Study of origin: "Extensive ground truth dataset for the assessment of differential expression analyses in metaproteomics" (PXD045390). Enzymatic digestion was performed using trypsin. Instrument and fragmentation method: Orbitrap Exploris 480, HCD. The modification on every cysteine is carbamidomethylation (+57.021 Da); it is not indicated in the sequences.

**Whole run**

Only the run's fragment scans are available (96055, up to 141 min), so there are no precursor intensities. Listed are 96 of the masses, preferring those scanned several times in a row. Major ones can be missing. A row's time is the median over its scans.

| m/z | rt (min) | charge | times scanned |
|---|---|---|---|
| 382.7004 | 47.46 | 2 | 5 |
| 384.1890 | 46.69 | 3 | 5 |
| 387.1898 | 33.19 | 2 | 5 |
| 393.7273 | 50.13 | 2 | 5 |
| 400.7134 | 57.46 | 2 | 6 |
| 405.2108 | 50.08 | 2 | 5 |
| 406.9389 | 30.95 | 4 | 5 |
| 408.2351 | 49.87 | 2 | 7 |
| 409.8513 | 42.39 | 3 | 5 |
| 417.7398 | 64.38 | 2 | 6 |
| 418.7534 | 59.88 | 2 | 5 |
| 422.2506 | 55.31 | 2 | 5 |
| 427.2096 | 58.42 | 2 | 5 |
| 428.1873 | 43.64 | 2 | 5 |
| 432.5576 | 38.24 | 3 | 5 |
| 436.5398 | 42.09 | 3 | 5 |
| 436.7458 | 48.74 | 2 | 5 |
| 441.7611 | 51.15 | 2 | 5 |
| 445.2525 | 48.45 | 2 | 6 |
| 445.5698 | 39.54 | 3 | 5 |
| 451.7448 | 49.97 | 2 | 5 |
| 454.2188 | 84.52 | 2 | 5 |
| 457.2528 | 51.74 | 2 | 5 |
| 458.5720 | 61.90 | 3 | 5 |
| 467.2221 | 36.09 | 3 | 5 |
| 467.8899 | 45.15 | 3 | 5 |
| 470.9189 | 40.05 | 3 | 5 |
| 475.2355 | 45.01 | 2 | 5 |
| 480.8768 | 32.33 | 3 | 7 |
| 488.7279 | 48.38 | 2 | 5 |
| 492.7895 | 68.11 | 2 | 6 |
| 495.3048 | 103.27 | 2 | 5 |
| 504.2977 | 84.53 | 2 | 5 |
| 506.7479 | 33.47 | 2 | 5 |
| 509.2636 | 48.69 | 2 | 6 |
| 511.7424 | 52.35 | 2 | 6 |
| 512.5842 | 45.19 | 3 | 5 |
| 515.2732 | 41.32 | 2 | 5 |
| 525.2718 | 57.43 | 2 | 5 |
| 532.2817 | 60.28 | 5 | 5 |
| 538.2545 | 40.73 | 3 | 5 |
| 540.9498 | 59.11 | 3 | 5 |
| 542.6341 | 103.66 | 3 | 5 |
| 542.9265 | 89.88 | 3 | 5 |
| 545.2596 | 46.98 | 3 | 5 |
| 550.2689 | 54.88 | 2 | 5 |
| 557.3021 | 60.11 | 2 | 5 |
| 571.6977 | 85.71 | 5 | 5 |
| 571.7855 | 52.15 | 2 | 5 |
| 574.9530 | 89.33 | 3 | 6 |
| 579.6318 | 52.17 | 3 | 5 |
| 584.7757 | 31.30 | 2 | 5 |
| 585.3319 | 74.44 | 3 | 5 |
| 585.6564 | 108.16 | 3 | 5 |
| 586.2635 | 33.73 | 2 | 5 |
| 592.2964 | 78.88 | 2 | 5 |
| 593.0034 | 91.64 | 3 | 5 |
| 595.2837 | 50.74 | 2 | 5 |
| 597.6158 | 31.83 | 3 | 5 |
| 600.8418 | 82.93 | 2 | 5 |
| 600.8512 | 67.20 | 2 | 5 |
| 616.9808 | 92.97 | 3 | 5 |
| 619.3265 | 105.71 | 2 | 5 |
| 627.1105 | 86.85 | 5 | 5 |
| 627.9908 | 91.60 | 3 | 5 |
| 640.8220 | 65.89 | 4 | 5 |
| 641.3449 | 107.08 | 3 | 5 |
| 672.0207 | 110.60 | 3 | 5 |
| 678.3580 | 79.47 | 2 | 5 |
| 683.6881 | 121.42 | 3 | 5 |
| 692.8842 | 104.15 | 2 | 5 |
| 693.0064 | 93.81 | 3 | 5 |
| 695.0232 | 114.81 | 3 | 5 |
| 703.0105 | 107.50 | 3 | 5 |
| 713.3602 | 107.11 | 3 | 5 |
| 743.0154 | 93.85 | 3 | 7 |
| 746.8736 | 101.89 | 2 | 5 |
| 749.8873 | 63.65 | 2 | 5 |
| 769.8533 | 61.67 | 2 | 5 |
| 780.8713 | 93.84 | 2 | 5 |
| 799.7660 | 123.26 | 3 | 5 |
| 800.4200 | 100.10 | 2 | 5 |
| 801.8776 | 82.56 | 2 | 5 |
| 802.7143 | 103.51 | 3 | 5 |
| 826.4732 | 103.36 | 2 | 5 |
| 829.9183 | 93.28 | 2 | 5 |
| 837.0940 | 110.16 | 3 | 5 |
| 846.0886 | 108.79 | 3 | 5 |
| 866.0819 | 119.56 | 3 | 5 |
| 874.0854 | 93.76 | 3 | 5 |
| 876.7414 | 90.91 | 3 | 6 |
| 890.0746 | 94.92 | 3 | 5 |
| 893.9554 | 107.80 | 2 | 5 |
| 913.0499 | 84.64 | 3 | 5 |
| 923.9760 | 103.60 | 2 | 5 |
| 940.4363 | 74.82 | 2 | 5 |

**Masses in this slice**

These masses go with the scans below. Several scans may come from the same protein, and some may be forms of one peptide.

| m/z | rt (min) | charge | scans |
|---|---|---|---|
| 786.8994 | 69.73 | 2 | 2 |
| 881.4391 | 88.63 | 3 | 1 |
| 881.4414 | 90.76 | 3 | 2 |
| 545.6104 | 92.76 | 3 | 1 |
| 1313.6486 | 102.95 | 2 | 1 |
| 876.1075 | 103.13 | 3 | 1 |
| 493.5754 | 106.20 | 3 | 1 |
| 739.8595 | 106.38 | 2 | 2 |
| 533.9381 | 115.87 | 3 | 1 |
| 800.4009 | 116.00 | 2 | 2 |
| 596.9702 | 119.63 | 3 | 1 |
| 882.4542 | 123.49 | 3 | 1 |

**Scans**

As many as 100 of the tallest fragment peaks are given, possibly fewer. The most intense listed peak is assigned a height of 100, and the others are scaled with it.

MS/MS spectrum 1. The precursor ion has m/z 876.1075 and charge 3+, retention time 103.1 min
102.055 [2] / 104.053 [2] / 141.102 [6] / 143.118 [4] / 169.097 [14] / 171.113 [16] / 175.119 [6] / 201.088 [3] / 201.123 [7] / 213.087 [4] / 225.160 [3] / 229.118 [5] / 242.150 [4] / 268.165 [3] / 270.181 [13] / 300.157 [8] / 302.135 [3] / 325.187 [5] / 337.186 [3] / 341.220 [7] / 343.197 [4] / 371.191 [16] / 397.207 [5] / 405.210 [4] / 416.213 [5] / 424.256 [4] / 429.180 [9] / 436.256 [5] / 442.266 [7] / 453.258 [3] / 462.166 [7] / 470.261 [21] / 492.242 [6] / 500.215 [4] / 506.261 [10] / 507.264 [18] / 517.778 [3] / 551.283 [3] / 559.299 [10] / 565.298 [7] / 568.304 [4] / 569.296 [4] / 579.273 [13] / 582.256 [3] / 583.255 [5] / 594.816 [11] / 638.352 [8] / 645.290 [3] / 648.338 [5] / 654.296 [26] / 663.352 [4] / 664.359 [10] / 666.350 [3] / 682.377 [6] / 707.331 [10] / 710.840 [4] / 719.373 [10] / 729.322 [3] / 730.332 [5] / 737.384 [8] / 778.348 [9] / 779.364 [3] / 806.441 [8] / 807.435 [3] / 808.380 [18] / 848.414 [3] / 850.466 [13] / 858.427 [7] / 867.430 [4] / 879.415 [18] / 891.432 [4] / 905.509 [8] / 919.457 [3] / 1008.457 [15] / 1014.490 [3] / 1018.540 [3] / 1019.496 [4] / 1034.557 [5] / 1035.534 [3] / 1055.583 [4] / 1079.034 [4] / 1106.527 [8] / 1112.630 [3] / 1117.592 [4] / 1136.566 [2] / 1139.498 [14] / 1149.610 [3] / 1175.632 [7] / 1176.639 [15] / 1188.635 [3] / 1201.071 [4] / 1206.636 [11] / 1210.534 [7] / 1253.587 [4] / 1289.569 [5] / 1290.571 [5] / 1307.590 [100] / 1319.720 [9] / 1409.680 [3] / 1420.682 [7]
Match: VAVAEPAPAVETALPAMEATQSSTER [99%]
What each peak is: {"175.119": "y1", "405.210": "y3", "492.242": "y4", "579.273": "y5", "707.331": "y6", "808.380": "y7", "879.415": "y8", "1008.457": "y9", "1139.498": "y10", "1210.534": "y11", "1307.590": "y12", "654.296": "y12++", "1420.682": "y13", "710.840": "y13++", "1079.034": "y21++", "171.113": "b2", "270.181": "b3", "341.220": "b4", "470.261": "b5", "638.352": "b7", "806.441": "b9", "905.509": "b10", "1034.557": "b11", "1206.636": "b13", "1319.720": "b14", "1289.569": "y12-H2O", "1290.571": "y12-NH3", "645.290": "y12-H2O++", "1117.592": "b12-H2O", "1188.635": "b13-H2O", "143.118": "a2", "442.266": "a5", "141.102": "internal PA-CO", "169.097": "internal PA", "201.088": "internal AE", "201.123": "internal VE-CO", "229.118": "internal VE", "242.150": "internal AVA", "268.165": "internal PAV", "300.157": "internal VAE", "302.135": "internal ETA", "337.186": "internal PAPA", "371.191": "internal AVAE", "397.207": "internal VAEP", "429.180": "internal PAME", "436.256": "internal PAPAV", "500.215": "internal PAMEA", "565.298": "internal PAPAVE", "569.296": "internal PAVETA", "102.055": "Imm-E", "104.053": "Imm-M"}

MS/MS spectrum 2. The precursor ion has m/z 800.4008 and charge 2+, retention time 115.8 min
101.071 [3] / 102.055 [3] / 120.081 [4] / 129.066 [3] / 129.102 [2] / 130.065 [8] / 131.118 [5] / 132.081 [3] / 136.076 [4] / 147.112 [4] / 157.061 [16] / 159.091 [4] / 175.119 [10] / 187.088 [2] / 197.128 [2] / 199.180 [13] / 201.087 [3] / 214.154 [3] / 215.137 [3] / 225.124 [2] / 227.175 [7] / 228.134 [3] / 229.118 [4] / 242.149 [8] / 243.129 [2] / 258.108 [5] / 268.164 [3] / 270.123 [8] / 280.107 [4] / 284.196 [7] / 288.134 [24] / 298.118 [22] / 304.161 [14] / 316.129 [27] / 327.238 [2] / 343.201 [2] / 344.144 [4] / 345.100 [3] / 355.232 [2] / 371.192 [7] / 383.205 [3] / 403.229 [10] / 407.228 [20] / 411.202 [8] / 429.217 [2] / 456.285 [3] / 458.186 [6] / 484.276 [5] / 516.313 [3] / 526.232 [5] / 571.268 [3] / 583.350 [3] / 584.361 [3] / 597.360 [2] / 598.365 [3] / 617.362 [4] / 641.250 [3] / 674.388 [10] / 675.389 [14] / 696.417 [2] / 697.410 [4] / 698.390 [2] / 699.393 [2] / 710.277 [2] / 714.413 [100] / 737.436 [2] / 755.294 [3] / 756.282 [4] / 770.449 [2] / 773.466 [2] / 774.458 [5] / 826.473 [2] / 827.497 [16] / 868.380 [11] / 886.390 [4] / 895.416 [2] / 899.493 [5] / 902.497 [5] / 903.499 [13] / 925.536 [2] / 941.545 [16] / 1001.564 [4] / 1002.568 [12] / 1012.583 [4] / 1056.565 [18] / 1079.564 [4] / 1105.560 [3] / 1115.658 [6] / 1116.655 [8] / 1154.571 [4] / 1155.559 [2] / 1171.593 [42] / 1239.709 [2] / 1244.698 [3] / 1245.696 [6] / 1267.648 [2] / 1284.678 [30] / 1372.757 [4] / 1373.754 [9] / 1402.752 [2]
Match: EWLDDNLPTLVER [99%]
What each peak is: {"175.119": "y1", "304.161": "y2", "403.229": "y3", "516.313": "y4", "617.362": "y5", "714.413": "y6", "827.497": "y7", "941.545": "y8", "1056.565": "y9", "1171.593": "y10", "1284.678": "y11", "316.129": "b2", "429.217": "b3", "886.390": "b7", "1154.571": "y10-NH3", "1267.648": "y11-NH3", "298.118": "b2-H2O", "411.202": "b3-H2O", "526.232": "b4-H2O", "641.250": "b5-H2O", "755.294": "b6-H2O", "756.282": "b6-NH3", "868.380": "b7-H2O", "102.055": "a1", "288.134": "a2", "197.128": "internal TL-H2O", "215.137": "internal TL", "228.134": "internal NL", "229.118": "internal LD", "344.144": "internal LDD", "458.186": "internal LDDN", "159.091": "Imm-W"}
Likely interfering peptide: LLGAELVEVPAVPYK, 2+, precursor 799.46. Ions: y1 147.112, b2 227.175, b3 284.196, b4 355.232, y3 407.228, b5 484.276, b6 597.360, y6 674.388, y8 902.497, y9 1001.564

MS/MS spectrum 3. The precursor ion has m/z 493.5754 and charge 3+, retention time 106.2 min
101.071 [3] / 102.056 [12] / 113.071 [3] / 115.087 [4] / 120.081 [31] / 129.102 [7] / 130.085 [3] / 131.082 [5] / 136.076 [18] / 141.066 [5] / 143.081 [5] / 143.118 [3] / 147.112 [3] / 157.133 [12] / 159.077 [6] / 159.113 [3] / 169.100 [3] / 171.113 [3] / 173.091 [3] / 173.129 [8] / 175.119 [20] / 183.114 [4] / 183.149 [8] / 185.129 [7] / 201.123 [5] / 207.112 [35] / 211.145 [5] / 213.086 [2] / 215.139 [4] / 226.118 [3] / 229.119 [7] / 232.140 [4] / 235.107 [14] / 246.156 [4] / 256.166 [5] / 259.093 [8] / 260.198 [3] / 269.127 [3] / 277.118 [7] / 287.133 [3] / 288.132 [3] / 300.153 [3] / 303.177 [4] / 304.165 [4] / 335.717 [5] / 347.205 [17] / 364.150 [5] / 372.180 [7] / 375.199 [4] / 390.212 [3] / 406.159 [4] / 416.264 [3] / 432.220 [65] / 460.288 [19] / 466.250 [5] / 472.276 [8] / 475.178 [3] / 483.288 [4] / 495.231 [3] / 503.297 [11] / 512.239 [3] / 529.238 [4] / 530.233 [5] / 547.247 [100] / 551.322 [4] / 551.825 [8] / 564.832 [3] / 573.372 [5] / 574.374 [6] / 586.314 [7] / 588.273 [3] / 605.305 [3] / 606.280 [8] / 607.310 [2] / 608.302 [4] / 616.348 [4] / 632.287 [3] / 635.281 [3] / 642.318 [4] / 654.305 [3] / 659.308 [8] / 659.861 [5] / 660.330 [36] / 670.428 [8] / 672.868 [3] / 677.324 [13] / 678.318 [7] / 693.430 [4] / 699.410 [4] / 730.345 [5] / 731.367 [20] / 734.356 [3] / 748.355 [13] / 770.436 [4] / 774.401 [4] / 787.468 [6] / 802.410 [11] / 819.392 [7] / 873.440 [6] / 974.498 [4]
Match: SFEELAAAIDGAER [99%]
What each peak is: {"175.119": "y1", "304.165": "y2", "375.199": "y3", "432.220": "y4", "547.247": "y5", "660.330": "y6", "731.367": "y7", "802.410": "y8", "873.440": "y9", "235.107": "b2", "364.150": "b3", "606.280": "b5", "677.324": "b6", "748.355": "b7", "819.392": "b8", "287.133": "y2-NH3", "529.238": "y5-H2O", "642.318": "y6-H2O", "475.178": "b4-H2O", "588.273": "b5-H2O", "659.308": "b6-H2O", "730.345": "b7-H2O", "207.112": "a2", "115.087": "internal AA-CO", "143.081": "internal AA", "157.133": "internal LA-CO", "185.129": "internal LA", "201.123": "internal ID-CO", "229.119": "internal ID", "256.166": "internal LAA", "259.093": "internal EE", "277.118": "internal FE", "300.153": "internal AID", "372.180": "internal EEL", "406.159": "internal FEE", "102.056": "Imm-E", "120.081": "Imm-F"}

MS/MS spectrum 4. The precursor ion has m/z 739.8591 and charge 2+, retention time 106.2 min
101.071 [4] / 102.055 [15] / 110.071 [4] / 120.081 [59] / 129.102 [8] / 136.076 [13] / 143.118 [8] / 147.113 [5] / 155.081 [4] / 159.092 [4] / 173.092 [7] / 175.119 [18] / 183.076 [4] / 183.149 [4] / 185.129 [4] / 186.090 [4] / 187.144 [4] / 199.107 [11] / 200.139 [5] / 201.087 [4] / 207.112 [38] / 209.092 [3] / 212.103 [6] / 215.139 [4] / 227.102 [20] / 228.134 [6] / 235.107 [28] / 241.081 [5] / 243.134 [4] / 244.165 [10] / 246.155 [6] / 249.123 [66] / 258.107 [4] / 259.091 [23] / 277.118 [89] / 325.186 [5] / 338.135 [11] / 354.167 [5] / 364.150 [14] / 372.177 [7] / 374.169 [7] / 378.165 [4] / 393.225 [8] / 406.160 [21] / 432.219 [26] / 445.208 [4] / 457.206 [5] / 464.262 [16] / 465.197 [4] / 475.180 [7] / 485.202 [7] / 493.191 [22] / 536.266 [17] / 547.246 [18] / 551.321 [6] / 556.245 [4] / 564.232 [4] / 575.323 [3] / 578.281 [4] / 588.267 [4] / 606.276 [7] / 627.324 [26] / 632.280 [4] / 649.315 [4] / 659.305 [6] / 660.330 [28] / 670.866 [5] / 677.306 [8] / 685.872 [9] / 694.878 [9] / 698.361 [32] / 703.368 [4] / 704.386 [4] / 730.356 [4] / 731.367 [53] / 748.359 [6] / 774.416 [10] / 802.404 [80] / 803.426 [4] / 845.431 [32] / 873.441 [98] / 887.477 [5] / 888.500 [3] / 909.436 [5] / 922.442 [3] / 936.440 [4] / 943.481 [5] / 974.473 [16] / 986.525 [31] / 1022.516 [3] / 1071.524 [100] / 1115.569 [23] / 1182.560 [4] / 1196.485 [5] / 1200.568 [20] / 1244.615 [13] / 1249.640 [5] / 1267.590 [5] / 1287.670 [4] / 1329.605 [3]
The same neutral mass as scan 3, in a different charge state and at about the same time. Recurring here: that scan's b5, y1, y4, y5, y6, y7, y8 and y9.
Match: SFEELAAAIDGAER [99%]
What each peak is: {"175.119": "y1", "432.219": "y4", "547.246": "y5", "660.330": "y6", "731.367": "y7", "802.404": "y8", "873.441": "y9", "986.525": "y10", "1115.569": "y11", "1244.615": "y12", "235.107": "b2", "364.150": "b3", "493.191": "b4", "606.276": "b5", "677.306": "b6", "475.180": "b4-H2O", "588.267": "b5-H2O", "659.305": "b6-H2O", "207.112": "a2", "465.197": "a4", "578.281": "a5", "649.315": "a6", "173.092": "internal AE-CO", "183.076": "internal AE-H2O", "185.129": "internal LA", "201.087": "internal AE", "215.139": "internal EL-CO", "241.081": "internal EE-H2O", "243.134": "internal EL", "258.107": "internal GAE", "259.091": "internal EE", "354.167": "internal EEL-H2O", "372.177": "internal EEL", "102.055": "Imm-E", "120.081": "Imm-F"}
Likely interfering peptide: FEEPEFAYAFAR, 2+, precursor 738.84. Ions: y2 246.155, b2 277.118, y3 393.225, b3 406.160, y4 464.262, y5 627.324, y6 698.361, y7 845.431, y8 974.473, y9 1071.524, y10 1200.568, y11 1329.605

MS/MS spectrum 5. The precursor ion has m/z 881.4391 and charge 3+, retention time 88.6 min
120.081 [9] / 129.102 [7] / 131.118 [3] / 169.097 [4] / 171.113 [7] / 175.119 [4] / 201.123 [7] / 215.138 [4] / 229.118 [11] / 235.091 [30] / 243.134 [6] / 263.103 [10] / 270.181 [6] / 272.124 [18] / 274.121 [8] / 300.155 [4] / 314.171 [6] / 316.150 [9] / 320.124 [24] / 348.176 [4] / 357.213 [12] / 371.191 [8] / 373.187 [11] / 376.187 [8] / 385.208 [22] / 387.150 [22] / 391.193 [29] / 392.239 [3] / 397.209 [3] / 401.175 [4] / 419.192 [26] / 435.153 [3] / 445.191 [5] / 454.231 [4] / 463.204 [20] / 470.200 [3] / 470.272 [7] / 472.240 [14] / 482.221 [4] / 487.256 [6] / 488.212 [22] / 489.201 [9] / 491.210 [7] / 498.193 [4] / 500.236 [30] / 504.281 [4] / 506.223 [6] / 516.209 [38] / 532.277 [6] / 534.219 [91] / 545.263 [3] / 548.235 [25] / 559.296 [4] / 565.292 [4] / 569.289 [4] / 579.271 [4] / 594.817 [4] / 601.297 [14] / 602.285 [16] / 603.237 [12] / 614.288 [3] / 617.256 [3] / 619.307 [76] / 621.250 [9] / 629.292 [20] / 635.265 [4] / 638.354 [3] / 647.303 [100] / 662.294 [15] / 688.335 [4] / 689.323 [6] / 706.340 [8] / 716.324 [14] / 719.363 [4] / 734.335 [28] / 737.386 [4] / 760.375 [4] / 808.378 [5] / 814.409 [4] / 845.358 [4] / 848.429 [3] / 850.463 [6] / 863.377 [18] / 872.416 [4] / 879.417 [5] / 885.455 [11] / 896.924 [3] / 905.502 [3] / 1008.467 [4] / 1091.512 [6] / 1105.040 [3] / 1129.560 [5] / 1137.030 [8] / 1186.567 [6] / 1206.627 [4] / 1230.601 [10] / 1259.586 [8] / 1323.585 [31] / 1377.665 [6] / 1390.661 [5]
Relative to scan 1, the neutral mass is about 15.99 Da heavier. Shared peaks include scan 1's b7, b10, b13, y1, y5, y7, y8 and y9. Moved by the same mass, divided by the ion's charge: scan 1's y12 to 1323.585, y12++ to 662.294.
Match: VAVAEPAPAVETALPAM(ox)EATQSSTER [90%]
What each peak is: {"175.119": "y1", "579.271": "y5", "808.378": "y7", "879.417": "y8", "1008.467": "y9", "1323.585": "y12", "662.294": "y12++", "171.113": "b2", "270.181": "b3", "638.354": "b7", "905.502": "b10", "1206.627": "b13", "689.323": "y6-H2O", "1259.586": "y12-CH4SO"}
Likely interfering peptide: LEAAFTSDLGGYDKFK, 2+, precursor 881.44. Ions: b2 243.134, b3 314.171, b4 385.208, b5 532.277, y7 814.409, y11 1230.601, y12 1377.665

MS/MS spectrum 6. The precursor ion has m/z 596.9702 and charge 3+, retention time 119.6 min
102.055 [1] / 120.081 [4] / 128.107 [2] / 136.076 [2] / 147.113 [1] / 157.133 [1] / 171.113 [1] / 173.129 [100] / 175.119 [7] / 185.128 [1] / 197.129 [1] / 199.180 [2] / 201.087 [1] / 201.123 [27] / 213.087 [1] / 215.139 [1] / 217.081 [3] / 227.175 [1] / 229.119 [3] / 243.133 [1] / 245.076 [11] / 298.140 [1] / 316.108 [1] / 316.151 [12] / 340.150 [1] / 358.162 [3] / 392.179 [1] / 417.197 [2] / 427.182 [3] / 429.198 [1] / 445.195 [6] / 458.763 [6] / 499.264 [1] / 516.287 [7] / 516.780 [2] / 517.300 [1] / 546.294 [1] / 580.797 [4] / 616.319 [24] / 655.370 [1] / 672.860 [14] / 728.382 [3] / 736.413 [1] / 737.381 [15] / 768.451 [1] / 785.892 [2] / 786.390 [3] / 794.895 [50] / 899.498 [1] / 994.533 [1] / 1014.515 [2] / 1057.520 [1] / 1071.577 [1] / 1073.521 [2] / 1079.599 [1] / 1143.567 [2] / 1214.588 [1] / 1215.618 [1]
Match: SLDEIAEDMLRPMLR [99%]
What each peak is: {"175.119": "y1", "458.763": "y7++", "580.797": "y9++", "616.319": "y10++", "672.860": "y11++", "737.381": "y12++", "794.895": "y13++", "201.123": "b2", "316.151": "b3", "445.195": "b4", "655.370": "y5-NH3", "768.451": "y6-NH3", "899.498": "y7-NH3", "1014.515": "y8-NH3", "1143.567": "y9-NH3", "728.382": "y12-H2O++", "785.892": "y13-H2O++", "298.140": "b3-H2O", "427.182": "b4-H2O", "173.129": "a2", "417.197": "a4", "157.133": "internal IA-CO", "185.128": "internal IA", "201.087": "internal AE", "215.139": "internal EI-CO", "217.081": "internal DE-CO", "229.119": "internal LD", "243.133": "internal EI", "245.076": "internal DE", "340.150": "internal LDE-H2O", "358.162": "internal LDE", "429.198": "internal DEIA", "102.055": "Imm-E", "786.390": "y13-H2O++ isotope"}

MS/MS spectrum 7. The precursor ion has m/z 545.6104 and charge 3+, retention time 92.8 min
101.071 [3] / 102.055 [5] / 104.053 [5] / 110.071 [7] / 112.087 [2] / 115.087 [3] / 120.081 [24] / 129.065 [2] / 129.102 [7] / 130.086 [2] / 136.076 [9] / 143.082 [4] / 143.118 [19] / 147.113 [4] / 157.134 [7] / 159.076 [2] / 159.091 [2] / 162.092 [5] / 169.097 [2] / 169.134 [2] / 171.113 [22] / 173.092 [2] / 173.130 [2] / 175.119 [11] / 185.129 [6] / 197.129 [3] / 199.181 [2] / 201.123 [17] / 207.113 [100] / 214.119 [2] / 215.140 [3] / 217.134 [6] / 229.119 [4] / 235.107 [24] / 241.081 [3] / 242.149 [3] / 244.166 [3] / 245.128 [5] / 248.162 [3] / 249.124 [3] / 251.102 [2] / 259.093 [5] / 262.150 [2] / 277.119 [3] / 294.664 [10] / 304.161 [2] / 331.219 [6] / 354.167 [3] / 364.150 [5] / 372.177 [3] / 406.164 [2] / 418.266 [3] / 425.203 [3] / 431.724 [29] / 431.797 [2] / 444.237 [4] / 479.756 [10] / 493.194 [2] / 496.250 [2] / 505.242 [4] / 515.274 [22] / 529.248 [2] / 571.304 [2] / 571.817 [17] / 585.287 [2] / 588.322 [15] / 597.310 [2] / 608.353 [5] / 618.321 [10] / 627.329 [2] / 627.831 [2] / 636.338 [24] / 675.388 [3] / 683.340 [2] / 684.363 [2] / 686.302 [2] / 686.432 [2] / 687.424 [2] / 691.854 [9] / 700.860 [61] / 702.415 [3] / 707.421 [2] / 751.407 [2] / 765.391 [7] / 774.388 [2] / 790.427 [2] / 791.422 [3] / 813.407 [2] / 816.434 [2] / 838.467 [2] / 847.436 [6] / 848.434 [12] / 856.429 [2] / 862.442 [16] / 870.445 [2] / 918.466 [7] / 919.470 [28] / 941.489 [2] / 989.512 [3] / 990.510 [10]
Relative to scan 3, this peptide measures about 156.11 Da heavier. Shared peaks include that scan's b2, b3 and y1. Moved by the same mass: scan 3's y4 to 588.322 (y5 here), y6 to 816.434 (y7 here).
Match: SFEELAAAIDGAERR [99%]
What each peak is: {"175.119": "y1", "331.219": "y2", "588.322": "y5", "294.664": "y5++", "816.434": "y7", "444.237": "y8++", "479.756": "y9++", "515.274": "y10++", "571.817": "y11++", "636.338": "y12++", "700.860": "y13++", "774.388": "y14++", "235.107": "b2", "364.150": "b3", "493.194": "b4", "870.445": "y8-NH3", "941.489": "y9-NH3", "627.329": "y12-H2O++", "627.831": "y12-NH3++", "691.854": "y13-H2O++", "765.391": "y14-H2O++", "207.113": "a2", "101.071": "internal GA-CO", "115.087": "internal AA-CO", "129.065": "internal GA", "143.082": "internal AA", "157.134": "internal LA-CO", "185.129": "internal LA", "201.123": "internal ID-CO", "214.119": "internal AAA", "229.119": "internal ID", "241.081": "internal EE-H2O", "249.124": "internal FE-CO", "259.093": "internal EE", "277.119": "internal FE", "354.167": "internal EEL-H2O", "372.177": "internal EEL", "406.164": "internal FEE", "102.055": "Imm-E", "112.087": "Imm-R-NH3", "120.081": "Imm-F"}

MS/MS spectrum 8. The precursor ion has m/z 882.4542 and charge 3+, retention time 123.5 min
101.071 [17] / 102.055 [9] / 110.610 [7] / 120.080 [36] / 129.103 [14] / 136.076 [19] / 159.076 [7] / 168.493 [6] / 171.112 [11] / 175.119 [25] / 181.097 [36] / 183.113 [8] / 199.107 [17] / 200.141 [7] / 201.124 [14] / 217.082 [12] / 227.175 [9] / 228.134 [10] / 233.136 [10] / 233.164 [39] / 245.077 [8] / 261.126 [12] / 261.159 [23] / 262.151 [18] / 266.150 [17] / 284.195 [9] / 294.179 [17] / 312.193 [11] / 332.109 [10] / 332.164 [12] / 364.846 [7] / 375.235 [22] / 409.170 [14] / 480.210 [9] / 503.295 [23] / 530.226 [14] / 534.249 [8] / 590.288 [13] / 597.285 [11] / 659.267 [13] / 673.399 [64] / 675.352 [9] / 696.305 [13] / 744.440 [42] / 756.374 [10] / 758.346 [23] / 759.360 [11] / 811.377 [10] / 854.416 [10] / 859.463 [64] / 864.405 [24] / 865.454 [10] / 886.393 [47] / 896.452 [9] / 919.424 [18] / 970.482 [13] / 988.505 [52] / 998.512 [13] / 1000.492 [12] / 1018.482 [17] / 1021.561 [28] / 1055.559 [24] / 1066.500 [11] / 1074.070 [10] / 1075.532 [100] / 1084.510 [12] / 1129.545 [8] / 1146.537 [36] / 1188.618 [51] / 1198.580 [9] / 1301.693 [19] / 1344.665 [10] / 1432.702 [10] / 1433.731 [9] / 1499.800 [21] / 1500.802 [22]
Match: FLPSVMDEVQPTLLSEDAGLQISR [99%]
What each peak is: {"175.119": "y1", "262.151": "y2", "375.235": "y3", "503.295": "y4", "673.399": "y6", "744.440": "y7", "859.463": "y8", "988.505": "y9", "1075.532": "y10", "1188.618": "y11", "1301.693": "y12", "1499.800": "y14", "261.159": "b2", "675.352": "b6", "919.424": "b8", "1018.482": "b9", "1146.537": "b10", "1344.665": "b12", "970.482": "y9-H2O", "1000.492": "b9-H2O", "233.164": "a2", "171.112": "internal GL", "181.097": "internal PT-H2O", "183.113": "internal LS-H2O", "199.107": "internal PT", "201.124": "internal LS", "217.082": "internal SE", "227.175": "internal LL", "228.134": "internal VQ", "245.077": "internal DE", "294.179": "internal PTL-H2O", "312.193": "internal PTL", "332.109": "internal SED", "530.226": "internal PSVMD", "659.267": "internal PSVMDE", "101.071": "Imm-Q", "102.055": "Imm-E", "120.080": "Imm-F", "1500.802": "y14 isotope"}

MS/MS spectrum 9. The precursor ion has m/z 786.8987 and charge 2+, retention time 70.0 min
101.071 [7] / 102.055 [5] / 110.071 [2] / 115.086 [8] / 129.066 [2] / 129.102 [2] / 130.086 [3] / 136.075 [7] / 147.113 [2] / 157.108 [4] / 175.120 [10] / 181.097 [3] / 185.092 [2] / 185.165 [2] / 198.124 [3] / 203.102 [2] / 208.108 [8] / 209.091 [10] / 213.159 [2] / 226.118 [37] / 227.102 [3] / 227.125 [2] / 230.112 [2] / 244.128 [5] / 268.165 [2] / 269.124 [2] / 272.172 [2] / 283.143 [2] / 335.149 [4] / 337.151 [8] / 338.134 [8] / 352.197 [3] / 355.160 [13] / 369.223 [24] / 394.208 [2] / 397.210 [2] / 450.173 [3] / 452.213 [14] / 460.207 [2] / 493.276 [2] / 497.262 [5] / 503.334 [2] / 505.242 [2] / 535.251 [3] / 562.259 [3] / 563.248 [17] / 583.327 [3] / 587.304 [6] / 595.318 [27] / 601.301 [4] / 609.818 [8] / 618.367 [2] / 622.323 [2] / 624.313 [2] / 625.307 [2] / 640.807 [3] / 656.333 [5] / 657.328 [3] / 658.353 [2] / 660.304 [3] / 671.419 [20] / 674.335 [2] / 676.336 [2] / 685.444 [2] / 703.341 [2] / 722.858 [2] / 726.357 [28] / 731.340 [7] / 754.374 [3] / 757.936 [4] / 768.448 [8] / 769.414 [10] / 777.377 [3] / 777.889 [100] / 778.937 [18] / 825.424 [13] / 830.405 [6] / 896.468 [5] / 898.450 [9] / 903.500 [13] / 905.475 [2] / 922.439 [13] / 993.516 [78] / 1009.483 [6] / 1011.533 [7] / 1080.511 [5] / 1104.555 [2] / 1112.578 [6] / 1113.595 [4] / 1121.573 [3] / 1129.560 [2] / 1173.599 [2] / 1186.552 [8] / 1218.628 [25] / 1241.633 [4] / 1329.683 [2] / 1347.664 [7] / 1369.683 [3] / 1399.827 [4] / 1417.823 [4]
Match: QPEPQPAVMPEPPR [99%]
What each peak is: {"175.120": "y1", "272.172": "y2", "369.223": "y3", "595.318": "y5", "726.357": "y6", "825.424": "y7", "896.468": "y8", "993.516": "y9", "497.262": "y9++", "1121.573": "y10", "1218.628": "y11", "609.818": "y11++", "1347.664": "y12", "674.335": "y12++", "722.858": "y13++", "226.118": "b2", "355.160": "b3", "452.213": "b4", "157.108": "y1-H2O", "352.197": "y3-NH3", "1104.555": "y10-NH3", "601.301": "y11-NH3++", "208.108": "b2-H2O", "209.091": "b2-NH3", "337.151": "b3-H2O", "338.134": "b3-NH3", "562.259": "b5-H2O", "563.248": "b5-NH3", "731.340": "b7-NH3", "830.405": "b8-NH3", "1186.552": "b11-H2O", "101.071": "a1", "198.124": "a2", "777.889": "parent-H2O++", "227.102": "internal PE", "268.165": "internal PAV", "394.208": "internal PQPA", "493.276": "internal PQPAV", "624.313": "internal PQPAVM", "102.055": "Imm-E"}
Likely interfering peptide: TTQETLELSTASYK, 2+, precursor 786.40. Ions: y1 147.113, b2 203.102, y3 397.210, y8 898.450, y9 1011.533, y10 1112.578, y12 1369.683

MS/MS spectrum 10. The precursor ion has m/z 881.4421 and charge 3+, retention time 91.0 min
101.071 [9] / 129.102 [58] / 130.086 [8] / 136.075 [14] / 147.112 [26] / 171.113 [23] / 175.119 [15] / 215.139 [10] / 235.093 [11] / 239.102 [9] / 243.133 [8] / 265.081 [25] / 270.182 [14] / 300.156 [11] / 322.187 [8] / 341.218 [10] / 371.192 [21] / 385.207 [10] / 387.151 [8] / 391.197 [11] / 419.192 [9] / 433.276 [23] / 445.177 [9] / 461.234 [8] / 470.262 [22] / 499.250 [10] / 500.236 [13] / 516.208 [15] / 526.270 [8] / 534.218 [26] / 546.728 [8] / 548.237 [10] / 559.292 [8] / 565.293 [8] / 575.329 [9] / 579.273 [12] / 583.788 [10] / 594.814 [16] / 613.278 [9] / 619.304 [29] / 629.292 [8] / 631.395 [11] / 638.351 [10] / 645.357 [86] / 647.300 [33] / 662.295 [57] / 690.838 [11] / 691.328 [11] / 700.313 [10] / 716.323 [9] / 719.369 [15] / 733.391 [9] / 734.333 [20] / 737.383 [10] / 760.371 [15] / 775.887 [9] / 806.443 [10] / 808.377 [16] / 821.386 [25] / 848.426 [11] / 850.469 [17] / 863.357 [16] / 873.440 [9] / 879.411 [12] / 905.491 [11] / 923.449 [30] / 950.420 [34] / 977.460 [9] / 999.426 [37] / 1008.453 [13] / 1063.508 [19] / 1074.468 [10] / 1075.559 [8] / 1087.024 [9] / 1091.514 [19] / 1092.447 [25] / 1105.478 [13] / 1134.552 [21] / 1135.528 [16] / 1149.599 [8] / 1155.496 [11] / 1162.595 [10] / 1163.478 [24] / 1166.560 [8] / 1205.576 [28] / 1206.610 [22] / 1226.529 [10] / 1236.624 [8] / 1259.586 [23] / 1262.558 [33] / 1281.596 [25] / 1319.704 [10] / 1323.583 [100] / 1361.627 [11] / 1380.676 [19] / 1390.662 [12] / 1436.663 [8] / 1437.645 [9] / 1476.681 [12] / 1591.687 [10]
The same precursor as scan 5, but 2 min later. Shared peaks include that scan's b7, y1, y5, y7, y8, y9, y12 and y12++.
Match: VAVAEPAPAVETALPAM(ox)EATQSSTER [99%]
What each peak is: {"175.119": "y1", "579.273": "y5", "808.377": "y7", "879.411": "y8", "1008.453": "y9", "1155.496": "y10", "1226.529": "y11", "1323.583": "y12", "662.295": "y12++", "1436.663": "y13", "1087.024": "y21++", "171.113": "b2", "270.182": "b3", "341.218": "b4", "470.262": "b5", "638.351": "b7", "806.443": "b9", "1319.704": "b14", "1259.586": "y12-CH4SO", "300.156": "internal VAE", "371.192": "internal AVAE", "445.177": "internal PAM(ox)E", "516.208": "internal PAM(ox)EA", "101.071": "Imm-Q"}

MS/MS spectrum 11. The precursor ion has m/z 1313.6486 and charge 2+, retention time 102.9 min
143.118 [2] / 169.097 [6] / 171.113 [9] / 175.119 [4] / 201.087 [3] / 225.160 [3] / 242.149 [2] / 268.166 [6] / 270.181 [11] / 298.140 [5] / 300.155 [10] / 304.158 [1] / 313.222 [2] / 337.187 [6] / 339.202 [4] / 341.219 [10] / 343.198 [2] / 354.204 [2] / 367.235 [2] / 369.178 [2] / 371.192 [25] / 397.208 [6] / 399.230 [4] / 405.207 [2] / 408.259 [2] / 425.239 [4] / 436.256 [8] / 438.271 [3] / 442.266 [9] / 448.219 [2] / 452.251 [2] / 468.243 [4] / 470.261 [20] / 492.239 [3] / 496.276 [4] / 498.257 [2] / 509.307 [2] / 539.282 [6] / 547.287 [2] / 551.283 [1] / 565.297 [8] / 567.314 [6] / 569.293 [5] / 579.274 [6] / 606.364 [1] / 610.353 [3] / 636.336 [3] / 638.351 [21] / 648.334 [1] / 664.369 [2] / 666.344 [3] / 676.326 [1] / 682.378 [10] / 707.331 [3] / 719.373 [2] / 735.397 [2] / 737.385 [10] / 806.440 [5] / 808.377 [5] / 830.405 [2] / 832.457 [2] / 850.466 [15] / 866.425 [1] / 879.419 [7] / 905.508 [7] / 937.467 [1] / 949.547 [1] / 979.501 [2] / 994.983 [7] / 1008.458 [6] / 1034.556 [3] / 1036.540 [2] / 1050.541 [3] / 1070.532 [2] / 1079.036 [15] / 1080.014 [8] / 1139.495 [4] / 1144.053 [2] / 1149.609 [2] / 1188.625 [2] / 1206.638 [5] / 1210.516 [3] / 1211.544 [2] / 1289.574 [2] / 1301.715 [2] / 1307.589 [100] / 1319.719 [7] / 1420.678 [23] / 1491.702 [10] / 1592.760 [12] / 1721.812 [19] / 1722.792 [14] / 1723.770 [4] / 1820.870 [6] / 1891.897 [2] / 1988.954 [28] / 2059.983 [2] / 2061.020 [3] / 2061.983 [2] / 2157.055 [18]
Same neutral mass as scan 1, at another charge and at about the same time. Shared peaks include scan 1's y6, y7, y8, y9, y10, y12, y13 and y21++.
Match: VAVAEPAPAVETALPAMEATQSSTER [99%]
What each peak is: {"175.119": "y1", "304.158": "y2", "405.207": "y3", "492.239": "y4", "579.274": "y5", "707.331": "y6", "808.377": "y7", "879.419": "y8", "1008.458": "y9", "1139.495": "y10", "1307.589": "y12", "1420.678": "y13", "1491.702": "y14", "1592.760": "y15", "1721.812": "y16", "1820.870": "y17", "1891.897": "y18", "1988.954": "y19", "994.983": "y19++", "2059.983": "y20", "2157.055": "y21", "1079.036": "y21++", "171.113": "b2", "270.181": "b3", "341.219": "b4", "470.261": "b5", "567.314": "b6", "638.351": "b7", "735.397": "b8", "806.440": "b9", "905.508": "b10", "1034.556": "b11", "1206.638": "b13", "1319.719": "b14", "1289.574": "y12-H2O", "452.251": "b5-H2O", "1188.625": "b13-H2O", "1301.715": "b14-H2O", "143.118": "a2", "313.222": "a4", "442.266": "a5", "610.353": "a7", "169.097": "internal PA", "201.087": "internal AE", "242.149": "internal AVA", "268.166": "internal PAV", "298.140": "internal AEP", "300.155": "internal VAE", "337.187": "internal PAPA", "339.202": "internal APAV", "369.178": "internal AEPA", "371.192": "internal AVAE", "397.208": "internal VAEP", "436.256": "internal PAPAV", "498.257": "internal PAVET", "565.297": "internal PAPAVE", "569.293": "internal PAVETA"}

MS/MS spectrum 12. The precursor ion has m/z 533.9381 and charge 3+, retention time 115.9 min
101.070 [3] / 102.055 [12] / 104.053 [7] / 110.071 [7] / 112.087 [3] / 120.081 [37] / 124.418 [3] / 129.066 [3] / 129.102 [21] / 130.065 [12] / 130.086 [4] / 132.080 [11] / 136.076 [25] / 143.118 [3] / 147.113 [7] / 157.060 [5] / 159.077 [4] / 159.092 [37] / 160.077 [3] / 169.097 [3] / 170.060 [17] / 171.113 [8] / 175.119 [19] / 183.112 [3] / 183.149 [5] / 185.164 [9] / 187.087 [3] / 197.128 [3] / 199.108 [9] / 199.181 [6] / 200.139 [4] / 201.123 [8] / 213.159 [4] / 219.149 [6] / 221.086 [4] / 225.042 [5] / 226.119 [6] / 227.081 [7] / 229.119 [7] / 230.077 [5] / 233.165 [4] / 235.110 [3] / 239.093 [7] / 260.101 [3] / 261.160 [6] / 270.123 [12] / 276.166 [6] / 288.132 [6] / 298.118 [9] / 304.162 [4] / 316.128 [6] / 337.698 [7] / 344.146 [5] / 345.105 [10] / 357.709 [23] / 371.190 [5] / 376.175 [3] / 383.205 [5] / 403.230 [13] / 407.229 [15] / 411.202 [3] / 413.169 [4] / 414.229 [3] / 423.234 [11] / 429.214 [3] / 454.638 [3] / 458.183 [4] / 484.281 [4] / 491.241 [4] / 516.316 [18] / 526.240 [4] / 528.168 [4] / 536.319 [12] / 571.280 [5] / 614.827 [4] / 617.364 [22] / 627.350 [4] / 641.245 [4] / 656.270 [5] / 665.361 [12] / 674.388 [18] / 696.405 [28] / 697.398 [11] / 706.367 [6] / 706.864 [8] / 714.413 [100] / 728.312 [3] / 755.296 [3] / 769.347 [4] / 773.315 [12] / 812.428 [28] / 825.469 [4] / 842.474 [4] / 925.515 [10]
Same neutral mass as scan 2, at another charge and at about the same time. The peaks in common include that scan's b2, b3, y1, y2, y3, y4, y5 and y6.
Match: EWLDDNLPTLVER [99%]
What each peak is: {"175.119": "y1", "304.162": "y2", "403.230": "y3", "516.316": "y4", "617.364": "y5", "714.413": "y6", "357.709": "y6++", "316.128": "b2", "429.214": "b3", "773.315": "b6", "696.405": "y6-H2O", "697.398": "y6-NH3", "298.118": "b2-H2O", "411.202": "b3-H2O", "755.296": "b6-H2O", "102.055": "a1", "288.132": "a2", "344.146": "internal LDD", "345.105": "internal DDN", "112.087": "Imm-R-NH3", "159.092": "Imm-W"}

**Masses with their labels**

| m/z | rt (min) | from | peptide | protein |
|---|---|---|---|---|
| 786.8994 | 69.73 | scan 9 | QPEPQPAVMPEPPR | DUF2497 domain-containing protein (Q1MHN7) |
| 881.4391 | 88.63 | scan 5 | VAVAEPAPAVETALPAM(ox)EATQSSTER | DUF2497 domain-containing protein (Q1MHN7) |
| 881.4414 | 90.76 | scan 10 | VAVAEPAPAVETALPAM(ox)EATQSSTER | DUF2497 domain-containing protein (Q1MHN7) |
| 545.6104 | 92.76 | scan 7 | SFEELAAAIDGAERR | DUF2497 domain-containing protein (Q1MHN7) |
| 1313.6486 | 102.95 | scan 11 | VAVAEPAPAVETALPAMEATQSSTER | DUF2497 domain-containing protein (Q1MHN7) |
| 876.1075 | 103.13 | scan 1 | VAVAEPAPAVETALPAMEATQSSTER | DUF2497 domain-containing protein (Q1MHN7) |
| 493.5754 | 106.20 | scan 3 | SFEELAAAIDGAER | DUF2497 domain-containing protein (Q1MHN7) |
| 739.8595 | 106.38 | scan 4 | SFEELAAAIDGAER | DUF2497 domain-containing protein (Q1MHN7) |
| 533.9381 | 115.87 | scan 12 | EWLDDNLPTLVER | DUF2497 domain-containing protein (Q1MHN7) |
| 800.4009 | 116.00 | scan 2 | EWLDDNLPTLVER | DUF2497 domain-containing protein (Q1MHN7) |
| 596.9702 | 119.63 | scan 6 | SLDEIAEDMLRPMLR | DUF2497 domain-containing protein (Q1MHN7) |
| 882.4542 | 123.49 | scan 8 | FLPSVMDEVQPTLLSEDAGLQISR | DUF2497 domain-containing protein (Q1MHN7) |

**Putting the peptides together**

- Scans 1, 2, 3, 4, 5, 6, 7, 8, 9, 10, 11 and 12: 7 peptides of DUF2497 domain-containing protein (RL2034, Q1MHN7, Rhizobium johnstonii). These scans cover residues 130-143 and 186-278 of its 293 residues.